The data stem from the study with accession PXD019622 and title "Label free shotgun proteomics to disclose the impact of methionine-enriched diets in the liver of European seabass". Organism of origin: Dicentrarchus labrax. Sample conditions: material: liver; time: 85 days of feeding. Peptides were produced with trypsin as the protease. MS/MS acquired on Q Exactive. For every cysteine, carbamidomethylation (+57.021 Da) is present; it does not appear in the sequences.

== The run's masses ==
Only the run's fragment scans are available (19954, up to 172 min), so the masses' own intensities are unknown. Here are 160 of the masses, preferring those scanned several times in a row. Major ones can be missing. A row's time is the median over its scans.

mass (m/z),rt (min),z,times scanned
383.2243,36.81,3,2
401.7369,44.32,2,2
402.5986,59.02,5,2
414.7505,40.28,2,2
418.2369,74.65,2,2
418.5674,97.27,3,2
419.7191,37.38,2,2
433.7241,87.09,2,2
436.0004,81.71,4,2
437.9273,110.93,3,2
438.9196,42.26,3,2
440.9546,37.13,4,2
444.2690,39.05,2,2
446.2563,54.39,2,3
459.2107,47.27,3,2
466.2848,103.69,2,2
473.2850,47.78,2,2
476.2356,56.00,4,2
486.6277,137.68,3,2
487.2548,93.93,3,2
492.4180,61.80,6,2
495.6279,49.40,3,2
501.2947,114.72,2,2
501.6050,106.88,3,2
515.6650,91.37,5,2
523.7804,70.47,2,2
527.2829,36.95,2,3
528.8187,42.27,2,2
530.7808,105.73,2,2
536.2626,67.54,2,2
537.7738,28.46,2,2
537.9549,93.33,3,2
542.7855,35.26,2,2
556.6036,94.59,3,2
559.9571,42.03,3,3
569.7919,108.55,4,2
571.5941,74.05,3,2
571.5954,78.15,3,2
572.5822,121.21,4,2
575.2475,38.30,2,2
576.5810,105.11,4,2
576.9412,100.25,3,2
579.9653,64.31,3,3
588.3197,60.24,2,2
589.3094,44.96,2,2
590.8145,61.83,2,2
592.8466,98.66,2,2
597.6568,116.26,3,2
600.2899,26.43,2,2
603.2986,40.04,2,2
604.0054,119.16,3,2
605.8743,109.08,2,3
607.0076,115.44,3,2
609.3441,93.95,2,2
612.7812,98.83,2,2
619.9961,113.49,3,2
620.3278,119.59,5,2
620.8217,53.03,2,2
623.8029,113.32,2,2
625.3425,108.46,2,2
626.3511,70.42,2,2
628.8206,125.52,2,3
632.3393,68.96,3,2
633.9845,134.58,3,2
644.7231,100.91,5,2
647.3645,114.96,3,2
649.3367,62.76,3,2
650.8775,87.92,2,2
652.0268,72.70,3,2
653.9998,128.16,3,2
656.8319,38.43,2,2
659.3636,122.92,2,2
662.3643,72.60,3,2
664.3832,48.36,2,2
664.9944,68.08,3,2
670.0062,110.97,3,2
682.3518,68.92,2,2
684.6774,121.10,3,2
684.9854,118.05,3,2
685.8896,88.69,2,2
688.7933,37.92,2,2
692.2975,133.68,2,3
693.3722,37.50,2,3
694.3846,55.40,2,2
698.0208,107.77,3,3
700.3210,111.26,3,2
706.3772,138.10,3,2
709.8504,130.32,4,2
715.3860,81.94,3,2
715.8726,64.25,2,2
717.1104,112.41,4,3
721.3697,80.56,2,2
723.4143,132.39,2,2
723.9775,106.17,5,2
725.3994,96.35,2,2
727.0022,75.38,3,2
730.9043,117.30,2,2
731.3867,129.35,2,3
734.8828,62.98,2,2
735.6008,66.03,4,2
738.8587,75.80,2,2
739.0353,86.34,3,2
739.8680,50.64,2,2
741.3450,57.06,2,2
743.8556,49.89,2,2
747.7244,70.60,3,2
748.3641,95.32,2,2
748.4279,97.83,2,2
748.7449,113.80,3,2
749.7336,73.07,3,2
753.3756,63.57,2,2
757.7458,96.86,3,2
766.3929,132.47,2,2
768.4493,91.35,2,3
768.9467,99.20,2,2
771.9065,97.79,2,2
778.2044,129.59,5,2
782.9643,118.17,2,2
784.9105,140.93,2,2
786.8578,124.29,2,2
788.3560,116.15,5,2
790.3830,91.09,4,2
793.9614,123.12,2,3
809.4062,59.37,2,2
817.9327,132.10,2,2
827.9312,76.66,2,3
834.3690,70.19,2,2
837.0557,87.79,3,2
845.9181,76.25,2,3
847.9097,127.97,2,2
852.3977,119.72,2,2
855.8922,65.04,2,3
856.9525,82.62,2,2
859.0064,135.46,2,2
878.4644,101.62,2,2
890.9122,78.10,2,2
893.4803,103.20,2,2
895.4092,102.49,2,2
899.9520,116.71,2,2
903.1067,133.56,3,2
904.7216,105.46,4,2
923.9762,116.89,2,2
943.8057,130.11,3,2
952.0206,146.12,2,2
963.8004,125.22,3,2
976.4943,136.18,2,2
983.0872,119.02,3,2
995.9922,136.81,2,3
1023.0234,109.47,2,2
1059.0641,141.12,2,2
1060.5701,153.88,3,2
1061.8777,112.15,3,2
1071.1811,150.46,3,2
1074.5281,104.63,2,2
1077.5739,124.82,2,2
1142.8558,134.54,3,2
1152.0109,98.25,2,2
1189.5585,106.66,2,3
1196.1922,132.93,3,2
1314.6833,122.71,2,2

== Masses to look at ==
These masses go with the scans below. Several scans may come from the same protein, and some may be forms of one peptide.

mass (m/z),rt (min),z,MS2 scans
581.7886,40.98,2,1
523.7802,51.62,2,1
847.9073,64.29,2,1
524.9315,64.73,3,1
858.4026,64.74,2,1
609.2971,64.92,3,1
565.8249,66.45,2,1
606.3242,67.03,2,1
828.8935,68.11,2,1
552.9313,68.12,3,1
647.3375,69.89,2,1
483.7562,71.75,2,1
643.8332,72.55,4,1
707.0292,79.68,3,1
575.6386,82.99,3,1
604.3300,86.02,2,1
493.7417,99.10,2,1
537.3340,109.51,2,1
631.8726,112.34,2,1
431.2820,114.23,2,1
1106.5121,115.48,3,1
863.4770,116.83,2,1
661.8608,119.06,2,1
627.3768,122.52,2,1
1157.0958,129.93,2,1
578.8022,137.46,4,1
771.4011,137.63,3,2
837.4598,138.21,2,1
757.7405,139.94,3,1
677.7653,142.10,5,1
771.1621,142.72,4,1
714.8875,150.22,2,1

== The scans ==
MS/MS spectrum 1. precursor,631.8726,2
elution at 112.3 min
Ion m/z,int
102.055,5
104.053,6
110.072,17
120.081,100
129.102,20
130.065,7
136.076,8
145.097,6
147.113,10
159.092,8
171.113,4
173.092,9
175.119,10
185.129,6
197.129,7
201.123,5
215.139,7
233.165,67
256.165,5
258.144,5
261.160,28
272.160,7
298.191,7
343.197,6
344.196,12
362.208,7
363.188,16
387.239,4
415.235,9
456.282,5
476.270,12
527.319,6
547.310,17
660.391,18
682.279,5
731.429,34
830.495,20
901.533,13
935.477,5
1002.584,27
Assignments: immonium F 120.081, a2 233.165, y7 731.429, b2 261.160, y10 1002.584, y8 830.495, y1-H2O 129.102, y6 660.391, y5 547.310, y3 363.188, y9 901.533, y4 476.270, b3-H2O 344.196, y1 147.113, internal TA 173.092, b4-H2O 415.235, internal LT 215.139, internal TAV 272.160, internal LT-H2O 197.129, b3 362.208, internal TA-CO 145.097, internal AL 185.129, internal TAVA 343.197, internal ALA 256.165, immonium E 102.055, internal LS 201.123, y2-H2O 258.144, internal AV 171.113
Candidate peptides:
* FLTAVALALSEK, probability 0.99

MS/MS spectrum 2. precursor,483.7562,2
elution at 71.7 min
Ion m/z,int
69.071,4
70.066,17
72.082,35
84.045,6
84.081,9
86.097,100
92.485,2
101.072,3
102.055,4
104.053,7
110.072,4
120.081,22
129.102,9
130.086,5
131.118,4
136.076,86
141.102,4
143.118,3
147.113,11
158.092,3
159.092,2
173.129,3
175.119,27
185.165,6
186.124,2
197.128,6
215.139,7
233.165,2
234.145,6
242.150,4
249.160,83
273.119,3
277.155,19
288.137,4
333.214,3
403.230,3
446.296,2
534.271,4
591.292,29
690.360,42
Assignments: immonium L/I 86.097, immonium Y 136.076, a2 249.160, y6 690.360, immonium V 72.082, y5 591.292, y1 175.119, b2 277.155, immonium M 104.053, internal VGM 288.137, y4 534.271, y1-NH3 158.092, y2-NH3 273.119, y3 403.230
Candidate peptides:
* YIVGMLDR, probability 0.99

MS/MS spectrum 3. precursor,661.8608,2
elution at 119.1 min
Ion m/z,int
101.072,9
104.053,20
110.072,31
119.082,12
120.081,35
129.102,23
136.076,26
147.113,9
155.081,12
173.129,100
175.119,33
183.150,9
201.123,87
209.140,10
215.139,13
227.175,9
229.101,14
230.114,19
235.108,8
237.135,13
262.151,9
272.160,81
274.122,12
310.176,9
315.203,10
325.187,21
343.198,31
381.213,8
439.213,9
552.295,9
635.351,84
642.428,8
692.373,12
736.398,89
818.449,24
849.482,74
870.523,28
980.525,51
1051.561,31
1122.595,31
Assignments: a2 173.129, y6 736.398, b2 201.123, y5 635.351, b3 272.160, y7 849.482, y8 980.525, y1 175.119, y10 1122.595, y9 1051.561, b4 343.198, immonium Y 136.076, b4-H2O 325.187, immonium M 104.053, internal LT 215.139, internal AAM 274.122, a4 315.203, y2 262.151
Candidate peptides:
* SLAAMLTPYISR, probability 0.99

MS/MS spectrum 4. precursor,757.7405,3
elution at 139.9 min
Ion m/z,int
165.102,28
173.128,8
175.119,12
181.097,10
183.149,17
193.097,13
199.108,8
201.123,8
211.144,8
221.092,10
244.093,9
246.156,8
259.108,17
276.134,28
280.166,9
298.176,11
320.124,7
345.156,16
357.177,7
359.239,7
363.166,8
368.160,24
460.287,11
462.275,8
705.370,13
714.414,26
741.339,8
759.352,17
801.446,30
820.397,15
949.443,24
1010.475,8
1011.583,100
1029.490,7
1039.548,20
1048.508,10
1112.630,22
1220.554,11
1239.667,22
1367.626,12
Assignments: y9 1011.583, y7 801.446, y6 714.414, y10 1112.630, b7 759.352, y1 175.119, internal PLS 298.176, internal PLS-H2O 280.166, b2 244.093, b7-H2O 741.339, b3 357.177
Candidate peptides:
* QDLSSLDVSTLTPLSPEIISR, probability 0.90
Further peaks fit a co-eluting peptide: GYFIQPTVFGDVEDNMTIAR [z=3] - b2 221.092, y2 246.156, y3 359.239, b3 368.160, y4 460.287, y6 705.370, y7 820.397, y8 949.443, y9 1048.508, y11 1220.554, y12 1367.626

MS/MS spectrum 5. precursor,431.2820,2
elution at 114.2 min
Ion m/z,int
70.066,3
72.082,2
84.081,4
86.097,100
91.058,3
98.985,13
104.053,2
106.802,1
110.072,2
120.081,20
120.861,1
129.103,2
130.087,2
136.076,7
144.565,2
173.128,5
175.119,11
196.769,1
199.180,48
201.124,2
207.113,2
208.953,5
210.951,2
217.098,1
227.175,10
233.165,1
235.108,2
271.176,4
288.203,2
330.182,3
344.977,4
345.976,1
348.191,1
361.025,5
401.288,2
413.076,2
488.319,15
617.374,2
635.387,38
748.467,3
Assignments: immonium L/I 86.097, a2 199.180, y5 635.387, immonium F 120.081, y4 488.319, y1 175.119, b2 227.175, internal SL-CO 173.128, y2-NH3 271.176, internal LFS-H2O 330.182, y6 748.467, y2 288.203, internal SL 201.124, y5-H2O 617.374, internal FS-CO 207.113, y3 401.288, internal FS 235.108, internal FS-H2O 217.098, internal LFS 348.191
Candidate peptides:
* LLFSLLR, probability 0.99

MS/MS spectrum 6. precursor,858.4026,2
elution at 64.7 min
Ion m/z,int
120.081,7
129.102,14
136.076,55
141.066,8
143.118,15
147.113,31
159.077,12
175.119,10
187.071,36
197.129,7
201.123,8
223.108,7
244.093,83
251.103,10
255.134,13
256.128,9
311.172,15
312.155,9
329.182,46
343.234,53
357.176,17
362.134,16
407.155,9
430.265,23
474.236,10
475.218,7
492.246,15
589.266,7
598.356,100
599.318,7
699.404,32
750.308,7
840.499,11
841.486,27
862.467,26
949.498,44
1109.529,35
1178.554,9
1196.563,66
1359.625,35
Assignments: y6 598.356, b3 244.093, y11 1196.563, immonium Y 136.076, y3 343.234, a4 329.182, y9 949.498, b2 187.071, y10 1109.529, y12 1359.625, y7 699.404, y1 147.113, y8 862.467, y4 430.265, b4 357.176, y1-H2O 129.102, a2 159.077, internal YS 251.103, internal PAS 256.128, y11-H2O 1178.554, internal PV 197.129, internal YS-CO 223.108, b6-H2O 589.266
Candidate peptides:
* GEGLYSCSYTPASPVK, probability 0.99

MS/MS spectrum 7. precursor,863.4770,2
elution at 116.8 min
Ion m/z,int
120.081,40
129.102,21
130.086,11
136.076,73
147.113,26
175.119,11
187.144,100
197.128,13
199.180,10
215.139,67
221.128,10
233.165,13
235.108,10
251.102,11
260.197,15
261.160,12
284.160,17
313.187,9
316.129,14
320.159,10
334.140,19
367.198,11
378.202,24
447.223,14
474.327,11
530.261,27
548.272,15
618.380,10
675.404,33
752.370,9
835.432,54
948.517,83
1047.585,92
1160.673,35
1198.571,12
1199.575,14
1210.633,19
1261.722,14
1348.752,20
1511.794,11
Assignments: a2 187.144, y10 1047.585, y9 948.517, immonium Y 136.076, b2 215.139, y8 835.432, y11 1160.673, y7 675.404, y1 147.113, b3 378.202, y1-H2O 129.102, y13 1348.752, b5-H2O 548.272, y2 260.197, b4-H2O 447.223, y12 1261.722, b2-H2O 197.128, internal YS 251.102, y1-NH3 130.086, y4 474.327, y6 618.380
Candidate peptides:
* TLYSTIVLCGGSTLIK, probability 0.99

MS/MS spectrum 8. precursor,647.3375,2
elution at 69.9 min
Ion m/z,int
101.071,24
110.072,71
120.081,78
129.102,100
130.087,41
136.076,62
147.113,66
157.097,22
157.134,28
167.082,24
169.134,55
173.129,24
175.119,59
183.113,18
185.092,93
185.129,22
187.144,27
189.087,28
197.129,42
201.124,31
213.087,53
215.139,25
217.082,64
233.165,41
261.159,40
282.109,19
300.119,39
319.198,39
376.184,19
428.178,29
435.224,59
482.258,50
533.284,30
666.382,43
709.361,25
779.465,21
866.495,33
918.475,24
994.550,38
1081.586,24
Assignments: y1-H2O 129.102, a2 185.092, y1 147.113, immonium Y 136.076, b2 213.087, y4 482.258, y6 666.382, y1-NH3 130.087, y3 319.198, b3 300.119, y10 994.550, y8 866.495, y2-NH3 201.124, b5 428.178, internal IA-CO 157.134, y11 1081.586, internal IA 185.129, y7 779.465, b3-H2O 282.109
Candidate peptides:
* DPSGASIALYTAK, probability 0.99

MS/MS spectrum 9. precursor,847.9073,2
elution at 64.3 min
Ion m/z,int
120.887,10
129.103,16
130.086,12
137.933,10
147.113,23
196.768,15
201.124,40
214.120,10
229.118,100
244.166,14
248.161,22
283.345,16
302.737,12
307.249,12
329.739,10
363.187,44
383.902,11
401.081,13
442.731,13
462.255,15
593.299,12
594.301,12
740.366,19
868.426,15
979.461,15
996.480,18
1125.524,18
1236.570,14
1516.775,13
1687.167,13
Assignments: b2 229.118, y3 363.187, a2 201.124, y1 147.113, y2 248.161, y6 740.366, y9 1125.524, y8 996.480, y1-H2O 129.103, y4 462.255, y8-NH3 979.461, y7 868.426, y10-NH3 1236.570, y5 593.299, y1-NH3 130.086, internal VN 214.120
Candidate peptides:
* VEVNQEQQFMVDTK, probability 0.99

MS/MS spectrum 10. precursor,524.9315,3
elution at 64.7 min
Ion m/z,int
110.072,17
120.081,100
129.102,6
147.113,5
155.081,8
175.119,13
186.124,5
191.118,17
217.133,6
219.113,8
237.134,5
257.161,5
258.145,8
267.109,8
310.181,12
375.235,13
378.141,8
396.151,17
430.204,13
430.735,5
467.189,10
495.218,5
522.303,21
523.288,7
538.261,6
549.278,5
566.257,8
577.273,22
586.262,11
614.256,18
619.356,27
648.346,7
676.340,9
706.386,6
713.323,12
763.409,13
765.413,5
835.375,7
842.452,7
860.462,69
Assignments: immonium F 120.081, y8 860.462, y5 619.356, y4 522.303, b5 614.256, immonium H 110.072, a2 191.118, internal EEH 396.151, y7 763.409, y1 175.119, y3 375.235, b6 713.323, y5²⁺ 310.181, a5 586.262, internal AEEH 467.189, b2 219.113, internal EEH-H2O 378.141, internal EH 267.109, internal PG 155.081, y8-H2O 842.452, y6 706.386, y8²⁺ 430.735, y2-NH3 257.161, internal HV 237.134, internal EEHV 495.218
Candidate peptides:
* FAEEHVPGSPFTVR, probability 0.99

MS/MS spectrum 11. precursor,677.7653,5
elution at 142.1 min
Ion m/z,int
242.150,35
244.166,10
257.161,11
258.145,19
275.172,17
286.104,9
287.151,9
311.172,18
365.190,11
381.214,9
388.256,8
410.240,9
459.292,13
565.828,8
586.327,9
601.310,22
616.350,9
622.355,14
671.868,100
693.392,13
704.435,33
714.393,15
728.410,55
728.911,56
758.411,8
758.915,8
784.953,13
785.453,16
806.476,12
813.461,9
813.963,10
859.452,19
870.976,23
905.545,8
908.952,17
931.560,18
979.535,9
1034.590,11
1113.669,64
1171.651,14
Assignments: b11²⁺ 671.868, b12²⁺+i 728.911, b12²⁺ 728.410, internal IQ 242.150, b15²⁺ 870.976, b5 601.310, y2-NH3 258.145, y17²⁺ 908.952, y2 275.172, b13²⁺+i 785.453, b6 714.393, y5 622.355, y10 1171.651, b13²⁺ 784.953, y4 459.292, y6 693.392, y7 806.476, y9 1034.590, y2-H2O 257.161, b14²⁺+i 813.963, y10²⁺ 586.327, b14²⁺ 813.461, b2-NH3 287.151, y14²⁺+i 758.915, y8 905.545, y14²⁺ 758.411, y3 388.256, b9²⁺ 565.828
Candidate peptides:
* FRAPELLFRPDLIGDESSGIHEVLAYAIQK, probability 0.99

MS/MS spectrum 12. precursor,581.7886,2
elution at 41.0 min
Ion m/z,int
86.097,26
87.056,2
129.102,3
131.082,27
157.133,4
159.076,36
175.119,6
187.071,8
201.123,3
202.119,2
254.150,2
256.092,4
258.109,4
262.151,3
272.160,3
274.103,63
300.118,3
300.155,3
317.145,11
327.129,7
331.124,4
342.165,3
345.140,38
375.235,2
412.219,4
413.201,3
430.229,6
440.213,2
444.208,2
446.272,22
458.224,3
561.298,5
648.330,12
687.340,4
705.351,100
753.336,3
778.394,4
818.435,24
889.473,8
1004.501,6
Assignments: y7 705.351, b3 274.103, b4 345.140, b2 159.076, a2 131.082, immonium L/I 86.097, y8 818.435, y4 446.272, y6 648.330, a4 317.145, y9 889.473, internal AD 187.071, b4-H2O 327.129, y1 175.119, a5 430.229, y10 1004.501, y5 561.298, b3-H2O 256.092, y7-H2O 687.340, internal GSDA 331.124, internal ADA 258.109, internal LS 201.123, y2 262.151, internal ALS 272.160, internal DAI 300.155, b5 458.224, internal ALS-H2O 254.150, b5-H2O 440.213, y3 375.235
Candidate peptides:
* SADAIGSDALSR, probability 0.99

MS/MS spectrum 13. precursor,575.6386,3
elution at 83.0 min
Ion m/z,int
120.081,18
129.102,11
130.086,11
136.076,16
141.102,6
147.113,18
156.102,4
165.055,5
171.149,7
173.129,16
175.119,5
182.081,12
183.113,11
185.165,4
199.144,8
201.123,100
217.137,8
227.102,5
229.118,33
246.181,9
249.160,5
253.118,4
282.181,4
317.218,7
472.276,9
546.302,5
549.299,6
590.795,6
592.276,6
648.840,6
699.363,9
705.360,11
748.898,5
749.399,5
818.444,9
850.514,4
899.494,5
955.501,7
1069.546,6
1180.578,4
Assignments: a2 201.123, b2 229.118, y14²⁺ 699.363, y13²⁺ 648.840, y12-NH3²⁺ 590.795, y15²⁺+i 749.399, y15²⁺ 748.898, y12-NH3 1180.578
Candidate peptides:
* VEVTVEGGSQVPTVPRA, probability 0.30

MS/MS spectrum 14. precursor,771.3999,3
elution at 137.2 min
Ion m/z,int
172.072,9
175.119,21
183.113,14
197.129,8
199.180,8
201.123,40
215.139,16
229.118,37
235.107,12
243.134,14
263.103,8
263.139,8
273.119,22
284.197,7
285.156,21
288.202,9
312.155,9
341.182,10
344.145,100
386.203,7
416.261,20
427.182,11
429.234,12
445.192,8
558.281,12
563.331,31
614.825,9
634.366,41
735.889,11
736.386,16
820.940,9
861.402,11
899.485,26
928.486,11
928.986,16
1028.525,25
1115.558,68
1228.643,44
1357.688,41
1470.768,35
Assignments: b3 344.145, y9 1115.558, y10 1228.643, y11 1357.688, y5 634.366, a2 201.123, b2 229.118, y12 1470.768, y4 563.331, y7 899.485, y8 1028.525, internal TNG 273.119, y1 175.119, internal NGL 285.156, y3 416.261, y16²⁺+i 928.986, y12²⁺+i 736.386, internal LT 215.139, internal LE 243.134, b5 558.281, y12²⁺ 735.889, y16²⁺ 928.486, y14²⁺ 820.940, y2 288.202, y10²⁺ 614.825, internal NG 172.072, internal DDLT 445.192, internal LT-H2O 197.129, internal LTNG 386.203, internal GLL 284.197
Candidate peptides:
* IDDLTNGLLELSEQHAFQLR, probability 0.99

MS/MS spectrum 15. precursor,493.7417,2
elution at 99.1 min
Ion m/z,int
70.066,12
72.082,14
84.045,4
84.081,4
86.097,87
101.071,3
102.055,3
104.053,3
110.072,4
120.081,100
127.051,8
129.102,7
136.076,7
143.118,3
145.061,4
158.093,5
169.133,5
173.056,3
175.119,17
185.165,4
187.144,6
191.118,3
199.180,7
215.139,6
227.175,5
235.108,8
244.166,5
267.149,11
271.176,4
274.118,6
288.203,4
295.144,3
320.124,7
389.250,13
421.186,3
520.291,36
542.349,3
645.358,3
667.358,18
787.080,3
Assignments: immonium F 120.081, immonium L/I 86.097, y4 520.291, y5 667.358, y1 175.119, y3 389.250, internal FF-CO 267.149, b3 320.124, internal TL 215.139, internal TL-CO 187.144, y1-NH3 158.093, a2 145.061, y2 288.203, y2-NH3 271.176, immonium M 104.053, b2 173.056, internal FF 295.144
Candidate peptides:
* GDFFMTLR, probability 0.99

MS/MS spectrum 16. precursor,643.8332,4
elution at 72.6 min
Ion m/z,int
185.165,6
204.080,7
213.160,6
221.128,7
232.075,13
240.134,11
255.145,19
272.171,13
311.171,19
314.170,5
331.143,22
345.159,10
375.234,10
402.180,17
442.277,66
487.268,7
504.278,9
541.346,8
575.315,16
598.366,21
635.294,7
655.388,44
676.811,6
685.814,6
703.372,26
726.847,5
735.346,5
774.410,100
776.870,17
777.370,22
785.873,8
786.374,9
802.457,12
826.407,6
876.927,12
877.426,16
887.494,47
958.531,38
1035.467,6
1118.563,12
Assignments: y4 442.277, y7 655.388, b5-NH3²⁺ 331.143, b14-H2O²⁺+i 777.370, y6 598.366, y2-NH3 255.145, b14-H2O²⁺ 776.870, b16-NH3²⁺ 877.426, y2 272.171, y8 802.457, b16-H2O²⁺ 876.927, b14²⁺+i 786.374, b14²⁺ 785.873, y5 541.346, b11²⁺ 635.294, b15-H2O²⁺ 826.407, b12²⁺ 685.814, b9 1035.467, b12-H2O²⁺ 676.811, b13²⁺ 735.346
Candidate peptides:
* CTYRPTQAGPHTVTVTFGGVGIPR, probability 0.90

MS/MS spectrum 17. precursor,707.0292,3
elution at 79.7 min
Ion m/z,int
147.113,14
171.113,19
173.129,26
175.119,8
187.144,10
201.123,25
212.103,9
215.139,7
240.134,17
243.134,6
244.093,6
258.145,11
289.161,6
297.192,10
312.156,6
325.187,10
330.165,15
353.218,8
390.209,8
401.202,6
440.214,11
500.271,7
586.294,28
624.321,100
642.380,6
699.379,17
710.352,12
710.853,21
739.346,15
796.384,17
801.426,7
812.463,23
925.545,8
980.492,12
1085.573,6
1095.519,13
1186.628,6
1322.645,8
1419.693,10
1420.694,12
Assignments: y5 624.321, internal SL-CO 173.129, internal SL 201.123, y13²⁺+i 710.853, b2 171.113, b3-H2O 240.134, internal SLE 330.165, y6 739.346, y9 1095.519, y13+i 1420.694, y8 980.492, y13²⁺ 710.352, internal PGGID 440.214, b3 258.145, y13 1419.693, internal PGGI 325.187, internal PGG 212.103, y12 1322.645, y1 175.119, y3 390.209, b4-H2O 353.218, internal LE-CO 215.139, b5 500.271, internal SLE-H2O 312.156, internal LE 243.134, internal DQ 244.093, y2 289.161
Candidate peptides:
* AVSLEVTPGGIDQIDPHTNR, probability 0.99

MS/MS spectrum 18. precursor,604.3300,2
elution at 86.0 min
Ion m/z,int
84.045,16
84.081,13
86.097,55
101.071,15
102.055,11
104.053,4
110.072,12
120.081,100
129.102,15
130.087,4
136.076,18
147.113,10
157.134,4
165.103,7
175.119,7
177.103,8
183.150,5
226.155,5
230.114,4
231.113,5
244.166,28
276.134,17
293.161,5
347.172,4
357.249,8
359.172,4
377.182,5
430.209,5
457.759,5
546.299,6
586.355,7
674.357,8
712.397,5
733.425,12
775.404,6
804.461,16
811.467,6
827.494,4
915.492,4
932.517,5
Assignments: immonium F 120.081, immonium L/I 86.097, y2 244.166, b3 276.134, immonium Q-NH3 84.045, y7 804.461, y1-H2O 129.102, a2 101.071, immonium K-NH3 84.081, y6 733.425, y1 147.113, y3 357.249, y5 586.355, y2-H2O 226.155, internal FTQ 377.182, y8-H2O²⁺ 457.759, y8 932.517, internal TQ 230.114, y1-NH3 130.087, internal FTQ-H2O 359.172, y8-NH3 915.492, internal FQA 347.172
Candidate peptides:
* AGFQAFTQLPK, probability 0.99
Further peaks fit a co-eluting peptide: KNIAGEVVLITGAGSGIGR [z=3] - y1 175.119, y6 546.299, y8 674.357, b7 712.397, y9 775.404, b8 811.467

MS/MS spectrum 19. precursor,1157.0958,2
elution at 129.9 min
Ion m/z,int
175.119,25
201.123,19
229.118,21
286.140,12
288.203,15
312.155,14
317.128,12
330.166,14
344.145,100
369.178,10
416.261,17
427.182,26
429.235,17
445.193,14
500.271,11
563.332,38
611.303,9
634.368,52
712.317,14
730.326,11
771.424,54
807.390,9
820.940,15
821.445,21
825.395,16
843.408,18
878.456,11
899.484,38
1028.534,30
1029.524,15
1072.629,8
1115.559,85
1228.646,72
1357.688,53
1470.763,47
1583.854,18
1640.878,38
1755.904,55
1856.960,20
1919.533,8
Against scan 14, the neutral mass is about 1.00 Da heavier. Shared peaks include that scan's y5, y7, y8, y9, y10, y11, y12 and y14²⁺.
Assignments: b3 344.145, y9 1115.559, y10 1228.646, y15 1755.904, y6 771.424, y11 1357.688, y5 634.368, y12 1470.763, y14 1640.878, y7 899.484, y4 563.332, y8 1028.534, y1 175.119, y14²⁺+i 821.445, b2 229.118, y16 1856.960, a2 201.123, y13 1583.854, b8 843.408, y3 416.261, b8-H2O 825.395, y14²⁺ 820.940, y2 288.203, internal DLT 330.166, internal DDLT 445.193, internal DLT-H2O 312.155, b7-H2O 712.317, internal N[Deamidated]GL 286.140, b7 730.326, y15²⁺ 878.456
Candidate peptides:
* IDDLTN[Deamidated]GLLELSEQHAFQLR, probability 0.90

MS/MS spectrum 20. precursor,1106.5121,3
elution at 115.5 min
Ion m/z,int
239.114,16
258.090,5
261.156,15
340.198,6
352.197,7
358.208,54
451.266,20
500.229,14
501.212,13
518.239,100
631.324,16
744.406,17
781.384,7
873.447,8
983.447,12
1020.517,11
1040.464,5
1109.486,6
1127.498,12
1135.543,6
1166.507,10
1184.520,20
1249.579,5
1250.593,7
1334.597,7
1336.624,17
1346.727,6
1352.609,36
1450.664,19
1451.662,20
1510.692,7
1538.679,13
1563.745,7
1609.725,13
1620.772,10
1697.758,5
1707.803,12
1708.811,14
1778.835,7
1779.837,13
Assignments: no ion series assigned
Candidate peptides: no peptide assigned

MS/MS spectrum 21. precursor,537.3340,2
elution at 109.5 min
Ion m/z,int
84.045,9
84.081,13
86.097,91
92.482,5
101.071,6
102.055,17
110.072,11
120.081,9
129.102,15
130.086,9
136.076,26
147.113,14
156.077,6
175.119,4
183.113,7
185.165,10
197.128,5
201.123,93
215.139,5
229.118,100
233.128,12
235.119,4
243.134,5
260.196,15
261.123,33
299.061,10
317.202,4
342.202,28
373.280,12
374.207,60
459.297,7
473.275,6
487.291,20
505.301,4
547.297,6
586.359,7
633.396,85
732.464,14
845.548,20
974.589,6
Assignments: b2 229.118, a2 201.123, immonium L/I 86.097, y5 633.396, internal PYL 374.207, internal PY 261.123, b3 342.202, immonium Y 136.076, y7 845.548, internal PYLL 487.291, immonium E 102.055, y1-H2O 129.102, y2 260.196, y6 732.464, y1 147.113, immonium K-NH3 84.081, y3 373.280, internal PY-CO 233.128, immonium E-H2O 84.045, y1-NH3 130.086, y8 974.589, internal LVPY 473.275, internal EL-CO 215.139, internal VP 197.128, internal EL 243.134, y5²⁺ 317.202
Candidate peptides:
* VELVPYLLK, probability 0.99

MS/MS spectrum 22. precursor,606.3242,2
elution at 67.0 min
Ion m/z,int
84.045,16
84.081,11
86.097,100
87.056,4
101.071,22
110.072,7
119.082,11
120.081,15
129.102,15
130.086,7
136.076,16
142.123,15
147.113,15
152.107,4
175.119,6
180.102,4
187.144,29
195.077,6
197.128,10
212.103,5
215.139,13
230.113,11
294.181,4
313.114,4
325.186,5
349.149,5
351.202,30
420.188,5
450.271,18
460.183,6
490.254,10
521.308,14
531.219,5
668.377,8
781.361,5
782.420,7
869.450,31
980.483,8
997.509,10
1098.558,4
Assignments: immonium L/I 86.097, y8 869.450, y3 351.202, a2 187.144, immonium Q 101.071, y4 450.271, immonium Q-NH3 84.045, y1 147.113, immonium F 120.081, y1-H2O 129.102, y5 521.308, b2 215.139, immonium K-NH3 84.081, internal TQ 230.113, b2-H2O 197.128, y9-H2O²⁺ 490.254, y9 997.509, y6 668.377, y9-NH3 980.483, y7 782.420, y1-NH3 130.086, b3-H2O 325.186, internal SNF 349.149, internal TQ-H2O 212.103, internal SNFA 420.188, y2 294.181, immonium N 87.056, y10 1098.558
Candidate peptides:
* ITQSNFAVGFK, probability 0.99

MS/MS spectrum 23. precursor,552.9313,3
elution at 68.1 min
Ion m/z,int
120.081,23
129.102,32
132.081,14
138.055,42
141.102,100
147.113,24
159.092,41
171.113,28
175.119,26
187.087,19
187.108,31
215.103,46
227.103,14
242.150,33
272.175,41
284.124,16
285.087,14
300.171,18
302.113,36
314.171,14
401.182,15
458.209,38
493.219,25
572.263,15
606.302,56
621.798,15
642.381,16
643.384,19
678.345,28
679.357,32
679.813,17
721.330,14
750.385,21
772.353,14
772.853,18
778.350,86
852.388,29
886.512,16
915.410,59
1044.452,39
Assignments: y7 778.350, y8 915.410, y5 606.302, internal DV 215.103, a2 272.175, immonium W 159.092, y9 1044.452, y8²⁺ 458.209, internal WD 302.113, internal DV-CO 187.108, internal IG 171.113, y1 175.119, y4 493.219, b2 300.171, y13²⁺+i 772.853, y10²⁺ 572.263, y11²⁺ 621.798, internal WDV 401.182, y6 721.330, internal DVV 314.171, y13²⁺ 772.353
Candidate peptides:
* IWDVVEHGDIGCTR, probability 0.99

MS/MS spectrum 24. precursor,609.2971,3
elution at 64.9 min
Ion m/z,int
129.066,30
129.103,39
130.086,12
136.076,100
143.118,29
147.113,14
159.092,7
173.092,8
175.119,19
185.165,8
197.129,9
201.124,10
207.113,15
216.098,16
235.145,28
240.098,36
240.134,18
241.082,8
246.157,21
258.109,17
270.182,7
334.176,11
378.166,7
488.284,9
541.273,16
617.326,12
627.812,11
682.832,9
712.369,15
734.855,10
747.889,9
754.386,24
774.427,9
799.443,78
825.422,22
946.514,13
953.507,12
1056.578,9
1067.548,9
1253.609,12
Assignments: no ion series assigned
Candidate peptides: no reliable match

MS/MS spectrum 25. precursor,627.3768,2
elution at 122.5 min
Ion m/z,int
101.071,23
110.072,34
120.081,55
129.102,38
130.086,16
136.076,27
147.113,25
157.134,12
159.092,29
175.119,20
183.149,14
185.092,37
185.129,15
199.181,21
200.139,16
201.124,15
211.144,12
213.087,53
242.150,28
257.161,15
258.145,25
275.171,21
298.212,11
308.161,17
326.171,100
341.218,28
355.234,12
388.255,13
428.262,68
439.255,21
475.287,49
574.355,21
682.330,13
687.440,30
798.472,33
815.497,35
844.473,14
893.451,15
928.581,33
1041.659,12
Assignments: b3 326.171, b2 213.087, y4 475.287, y1-H2O 129.102, a2 185.092, y7 815.497, y8 928.581, y7-NH3 798.472, y6 687.440, internal QLV 341.218, internal LQ 242.150, y2-NH3 258.145, y1 147.113, immonium Q 101.071, b4 439.255, y2 275.171, y5 574.355, b3-H2O 308.161, y1-NH3 130.086, internal SL 201.124, y2-H2O 257.161, internal PL-CO 183.149, y3 388.255, y9 1041.659, internal PL 211.144, internal LLQ 355.234
Candidate peptides:
* DPLLQLVSLQK, probability 0.99

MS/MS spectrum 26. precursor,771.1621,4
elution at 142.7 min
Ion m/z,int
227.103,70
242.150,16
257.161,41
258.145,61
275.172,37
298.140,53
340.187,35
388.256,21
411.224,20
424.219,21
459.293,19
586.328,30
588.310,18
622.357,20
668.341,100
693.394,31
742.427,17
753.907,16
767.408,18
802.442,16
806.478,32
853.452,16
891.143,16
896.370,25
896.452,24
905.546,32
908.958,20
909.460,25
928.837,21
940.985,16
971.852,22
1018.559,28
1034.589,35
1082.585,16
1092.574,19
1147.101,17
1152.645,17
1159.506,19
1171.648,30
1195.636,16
Compared with scan 11, this peptide measures about 303.17 Da lighter. The peaks in common include scan 11's y5, y6, y7, y8, y9, y10, y10²⁺ and y17²⁺. Moved by the same mass: scan 11's b5 to 298.140 (b3 here), b6 to 411.224 (b4 here).
Assignments: internal PE 227.103, y2-NH3 258.145, b3 298.140, y2-H2O 257.161, y2 275.172, internal PEL 340.187, y9 1034.589, y7 806.478, y8 905.546, y6 693.394, y10²⁺ 586.328, y10 1171.648, y17²⁺+i 909.460, y26³⁺ 971.852, y3 388.256, y25³⁺ 928.837, y5 622.357, y17²⁺ 908.958, b4 411.224, y4 459.293, b10 1152.645, internal IQ 242.150, y23³⁺ 853.452, y24³⁺ 891.143
Candidate peptides:
* APELLFRPDLIGDESSGIHEVLAYAIQK, probability 0.99

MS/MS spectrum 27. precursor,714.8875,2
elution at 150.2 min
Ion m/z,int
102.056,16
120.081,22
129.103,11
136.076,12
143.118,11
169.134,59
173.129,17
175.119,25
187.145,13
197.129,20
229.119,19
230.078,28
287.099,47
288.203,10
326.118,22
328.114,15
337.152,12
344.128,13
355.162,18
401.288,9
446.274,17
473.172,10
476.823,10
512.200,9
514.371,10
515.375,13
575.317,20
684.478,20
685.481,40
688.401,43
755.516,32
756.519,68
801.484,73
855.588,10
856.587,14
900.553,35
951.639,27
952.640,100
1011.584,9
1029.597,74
Assignments: y9 1029.597, y7 801.484, b3 287.099, y6 688.401, y8 900.553, b2 230.078, y1 175.119, y5 575.317, y4 446.274, immonium E 102.056, y9-H2O 1011.584, b5-NH3 512.200
Candidate peptides:
* DNGIEVLLEALSR, probability 0.99

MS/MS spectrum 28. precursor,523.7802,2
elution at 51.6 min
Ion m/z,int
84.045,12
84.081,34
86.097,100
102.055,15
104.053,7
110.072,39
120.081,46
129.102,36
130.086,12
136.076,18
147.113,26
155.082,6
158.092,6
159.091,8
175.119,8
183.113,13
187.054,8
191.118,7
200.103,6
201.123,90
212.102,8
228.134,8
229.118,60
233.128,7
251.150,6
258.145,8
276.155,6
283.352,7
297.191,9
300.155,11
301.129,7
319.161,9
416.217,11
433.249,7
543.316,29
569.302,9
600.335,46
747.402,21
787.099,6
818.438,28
Assignments: immonium L/I 86.097, a2 201.123, b2 229.118, y6 600.335, immonium F 120.081, y1-H2O 129.102, immonium K-NH3 84.081, y5 543.316, y8 818.438, y1 147.113, y7 747.402, immonium E 102.055, y1-NH3 130.086, immonium E-H2O 84.045, b3 300.155, internal GPG 212.102, y2-H2O 258.145, internal GP 155.082, y2 276.155
Candidate peptides:
* VEAFGPGLEK, probability 0.99

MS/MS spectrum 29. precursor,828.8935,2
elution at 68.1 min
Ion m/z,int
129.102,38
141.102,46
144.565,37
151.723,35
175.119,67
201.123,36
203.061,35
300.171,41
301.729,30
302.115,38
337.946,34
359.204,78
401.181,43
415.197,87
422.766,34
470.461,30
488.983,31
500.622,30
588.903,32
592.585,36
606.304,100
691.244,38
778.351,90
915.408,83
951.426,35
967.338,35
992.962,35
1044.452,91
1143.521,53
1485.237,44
The same neutral mass as scan 23, at another charge and at about the same time. Shared peaks include scan 23's b2, y1, y5, y7, y8 and y9.
Assignments: y5 606.304, y9 1044.452, y7 778.351, b3 415.197, y8 915.408, y1 175.119, y10 1143.521, internal WDV 401.181, b2 300.171, internal WD 302.115
Candidate peptides:
* IWDVVEHGDIGCTR, probability 0.99

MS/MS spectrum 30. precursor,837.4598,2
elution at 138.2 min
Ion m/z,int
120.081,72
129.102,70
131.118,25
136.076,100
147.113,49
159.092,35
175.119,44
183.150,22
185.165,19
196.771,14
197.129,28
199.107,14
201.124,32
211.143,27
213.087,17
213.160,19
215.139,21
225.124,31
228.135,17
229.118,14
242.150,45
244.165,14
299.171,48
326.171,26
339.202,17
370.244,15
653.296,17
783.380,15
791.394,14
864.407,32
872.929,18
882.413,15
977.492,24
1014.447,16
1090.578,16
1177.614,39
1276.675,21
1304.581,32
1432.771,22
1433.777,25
Assignments: immonium F 120.081, y1-H2O 129.102, y1 147.113, b3 299.171, b2 242.150, y10 1177.614, y7 864.407, b2-NH3 225.124, y13+i 1433.777, y8 977.492, y13 1432.771, y11 1276.675, y9 1090.578, y2 244.165
Candidate peptides:
* LQGVVSLLEEQFSPK, probability 0.99

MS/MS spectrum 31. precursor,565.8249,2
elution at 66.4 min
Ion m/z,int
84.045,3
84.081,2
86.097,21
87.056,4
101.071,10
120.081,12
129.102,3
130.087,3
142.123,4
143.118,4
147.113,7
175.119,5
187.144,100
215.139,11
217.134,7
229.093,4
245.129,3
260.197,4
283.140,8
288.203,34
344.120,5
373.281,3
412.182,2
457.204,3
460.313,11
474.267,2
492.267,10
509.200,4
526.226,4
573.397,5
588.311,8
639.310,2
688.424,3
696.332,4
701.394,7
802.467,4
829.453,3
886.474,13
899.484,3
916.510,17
Assignments: a2 187.144, immonium L/I 86.097, y8 916.510, b2 215.139, y4 460.313, y1 147.113, internal NND 344.120, y5 573.397, y7 802.467, y2 260.197, immonium N 87.056, internal NN 229.093, internal INND 457.204, y1-NH3 130.087, y6 688.424, y8-NH3 899.484, y1-H2O 129.102, y3 373.281, immonium K-NH3 84.081
Candidate peptides:
* TINNDISLIK, probability 0.99
Further peaks fit a co-eluting peptide: FPGQLNADLR [z=2] - y1 175.119, b2 245.129, y2 288.203, y4 474.267, y5 588.311, y6 701.394, y7 829.453, y8 886.474

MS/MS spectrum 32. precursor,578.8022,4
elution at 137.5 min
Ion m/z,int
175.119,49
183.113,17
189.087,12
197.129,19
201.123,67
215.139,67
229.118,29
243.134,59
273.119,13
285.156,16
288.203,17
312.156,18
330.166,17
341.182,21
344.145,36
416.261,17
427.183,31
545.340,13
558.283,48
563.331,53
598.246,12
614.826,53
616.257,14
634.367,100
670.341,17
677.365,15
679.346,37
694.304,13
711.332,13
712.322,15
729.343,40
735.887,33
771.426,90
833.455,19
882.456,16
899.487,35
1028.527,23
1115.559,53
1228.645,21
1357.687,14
The same neutral mass as scan 14, in a different charge state and at about the same time. The peaks in common include scan 14's y5, y7, y8, y9, y10, y10²⁺, y11 and y12²⁺.
Assignments: y5 634.367, y6 771.426, a2 201.123, internal LT 215.139, internal LE 243.134, y4 563.331, y9 1115.559, y10²⁺ 614.826, y1 175.119, b7 729.343, y11²⁺ 679.346, b3 344.145, y7 899.487, y12²⁺ 735.887, b2 229.118, y8 1028.527, y10 1228.645, internal LT-H2O 197.129, internal DLT-H2O 312.156, y11-H2O²⁺ 670.341, y3 416.261, y2 288.203, internal DLT 330.166, y7-NH3 882.456, internal NGL 285.156, b7-NH3 712.322, y11 1357.687, b7-H2O 711.332, internal TNG 273.119
Candidate peptides:
* IDDLTNGLLELSEQHAFQLR, probability 0.98

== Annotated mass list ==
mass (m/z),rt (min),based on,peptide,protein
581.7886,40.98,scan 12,SADAIGSDALSR,LA-Hbalpha1 (A0A1L6UZZ9)
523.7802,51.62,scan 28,VEAFGPGLEK,flnbl
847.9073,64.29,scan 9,VEVNQEQQFMVDTK,flnbl
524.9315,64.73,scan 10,FAEEHVPGSPFTVR,flnbl
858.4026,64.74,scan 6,GEGLYSCSYTPASPVK,flnbl
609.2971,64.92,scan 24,unlabelled,-
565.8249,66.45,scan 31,TINNDISLIK,chymotrypsin (A0A8C4HM90)
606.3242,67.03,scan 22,ITQSNFAVGFK,Non-selective voltage-gated ion channel VDAC1 (A0A8C4ED46)
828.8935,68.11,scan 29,IWDVVEHGDIGCTR,"Complement component c3b, tandem duplicate 1 (A0A8C4GSL5)"
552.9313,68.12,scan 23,IWDVVEHGDIGCTR,"Complement component c3b, tandem duplicate 1 (A0A8C4GSL5)"
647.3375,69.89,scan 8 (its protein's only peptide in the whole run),DPSGASIALYTAK,ptpn9a (rests on one peptide)
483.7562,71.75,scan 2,YIVGMLDR,J domain-containing protein (A0A8P4K5E8)
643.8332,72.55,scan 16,CTYRPTQAGPHTVTVTFGGVGIPR,flnbl
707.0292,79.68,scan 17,AVSLEVTPGGIDQIDPHTNR,J domain-containing protein (A0A8P4K5E8)
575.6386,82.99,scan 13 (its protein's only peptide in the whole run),VEVTVEGGSQVPTVPRA (only a guess),"Heparan sulfate proteoglycan 2 (A0A8P4GNT0), if the peptide is right (rests on one peptide)"
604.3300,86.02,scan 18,AGFQAFTQLPK,J domain-containing protein (A0A8P4K5E8)
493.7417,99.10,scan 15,GDFFMTLR,vps16
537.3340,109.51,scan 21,VELVPYLLK,J domain-containing protein (A0A8P4K5E8)
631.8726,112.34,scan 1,FLTAVALALSEK,LA-Hbalpha1 (A0A1L6UZZ9)
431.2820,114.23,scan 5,LLFSLLR,J domain-containing protein (A0A8P4K5E8)
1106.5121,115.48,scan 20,unlabelled,-
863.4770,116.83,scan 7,TLYSTIVLCGGSTLIK,actr1b
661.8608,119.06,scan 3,SLAAMLTPYISR,J domain-containing protein (A0A8P4K5E8)
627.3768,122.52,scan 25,DPLLQLVSLQK,von Willebrand factor A domain-containing protein 5A (A0A8P4GGA4)
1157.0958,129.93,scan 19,IDDLTN[Deamidated]GLLELSEQHAFQLR,LA-Hbalpha1 (A0A1L6UZZ9)
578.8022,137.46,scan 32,IDDLTNGLLELSEQHAFQLR,LA-Hbalpha1 (A0A1L6UZZ9)
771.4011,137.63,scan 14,IDDLTNGLLELSEQHAFQLR,LA-Hbalpha1 (A0A1L6UZZ9)
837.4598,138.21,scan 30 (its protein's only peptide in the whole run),LQGVVSLLEEQFSPK,itpr2 (rests on one peptide)
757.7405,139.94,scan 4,QDLSSLDVSTLTPLSPEIISR,eif2s3
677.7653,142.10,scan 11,FRAPELLFRPDLIGDESSGIHEVLAYAIQK,actr1b
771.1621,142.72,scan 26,APELLFRPDLIGDESSGIHEVLAYAIQK,actr1b
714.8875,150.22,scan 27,DNGIEVLLEALSR,J domain-containing protein (A0A8P4K5E8)

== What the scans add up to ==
- Scans 1, 12, 14, 19 and 32: 3 peptides of LA-Hbalpha1 (A0A1L6UZZ9). These scans cover residues 21-32, 75-94 and 130-141 of its 143 residues.
- Scans 2, 3, 5, 17, 18, 21 and 27: 7 peptides of J domain-containing protein (LOC127369371, A0A8P4K5E8). These scans cover residues 127-146, 440-450, 912-919, 1459-1471, 1640-1651, 1808-1814 and 2163-2171 of its 2272 residues.
- Scans 6, 9, 10, 16 and 28: 5 peptides of Filamin B (flnbl, A0A8C4ELE5). These scans cover residues 415-438, 647-656, 699-714, 950-963 and 2086-2099 of its 2615 residues.
- Scans 7, 11 and 26: 3 peptides of Beta-centractin (actr1b, A0A8P4K144). These scans cover residues 256-285 and 293-308 of its 376 residues.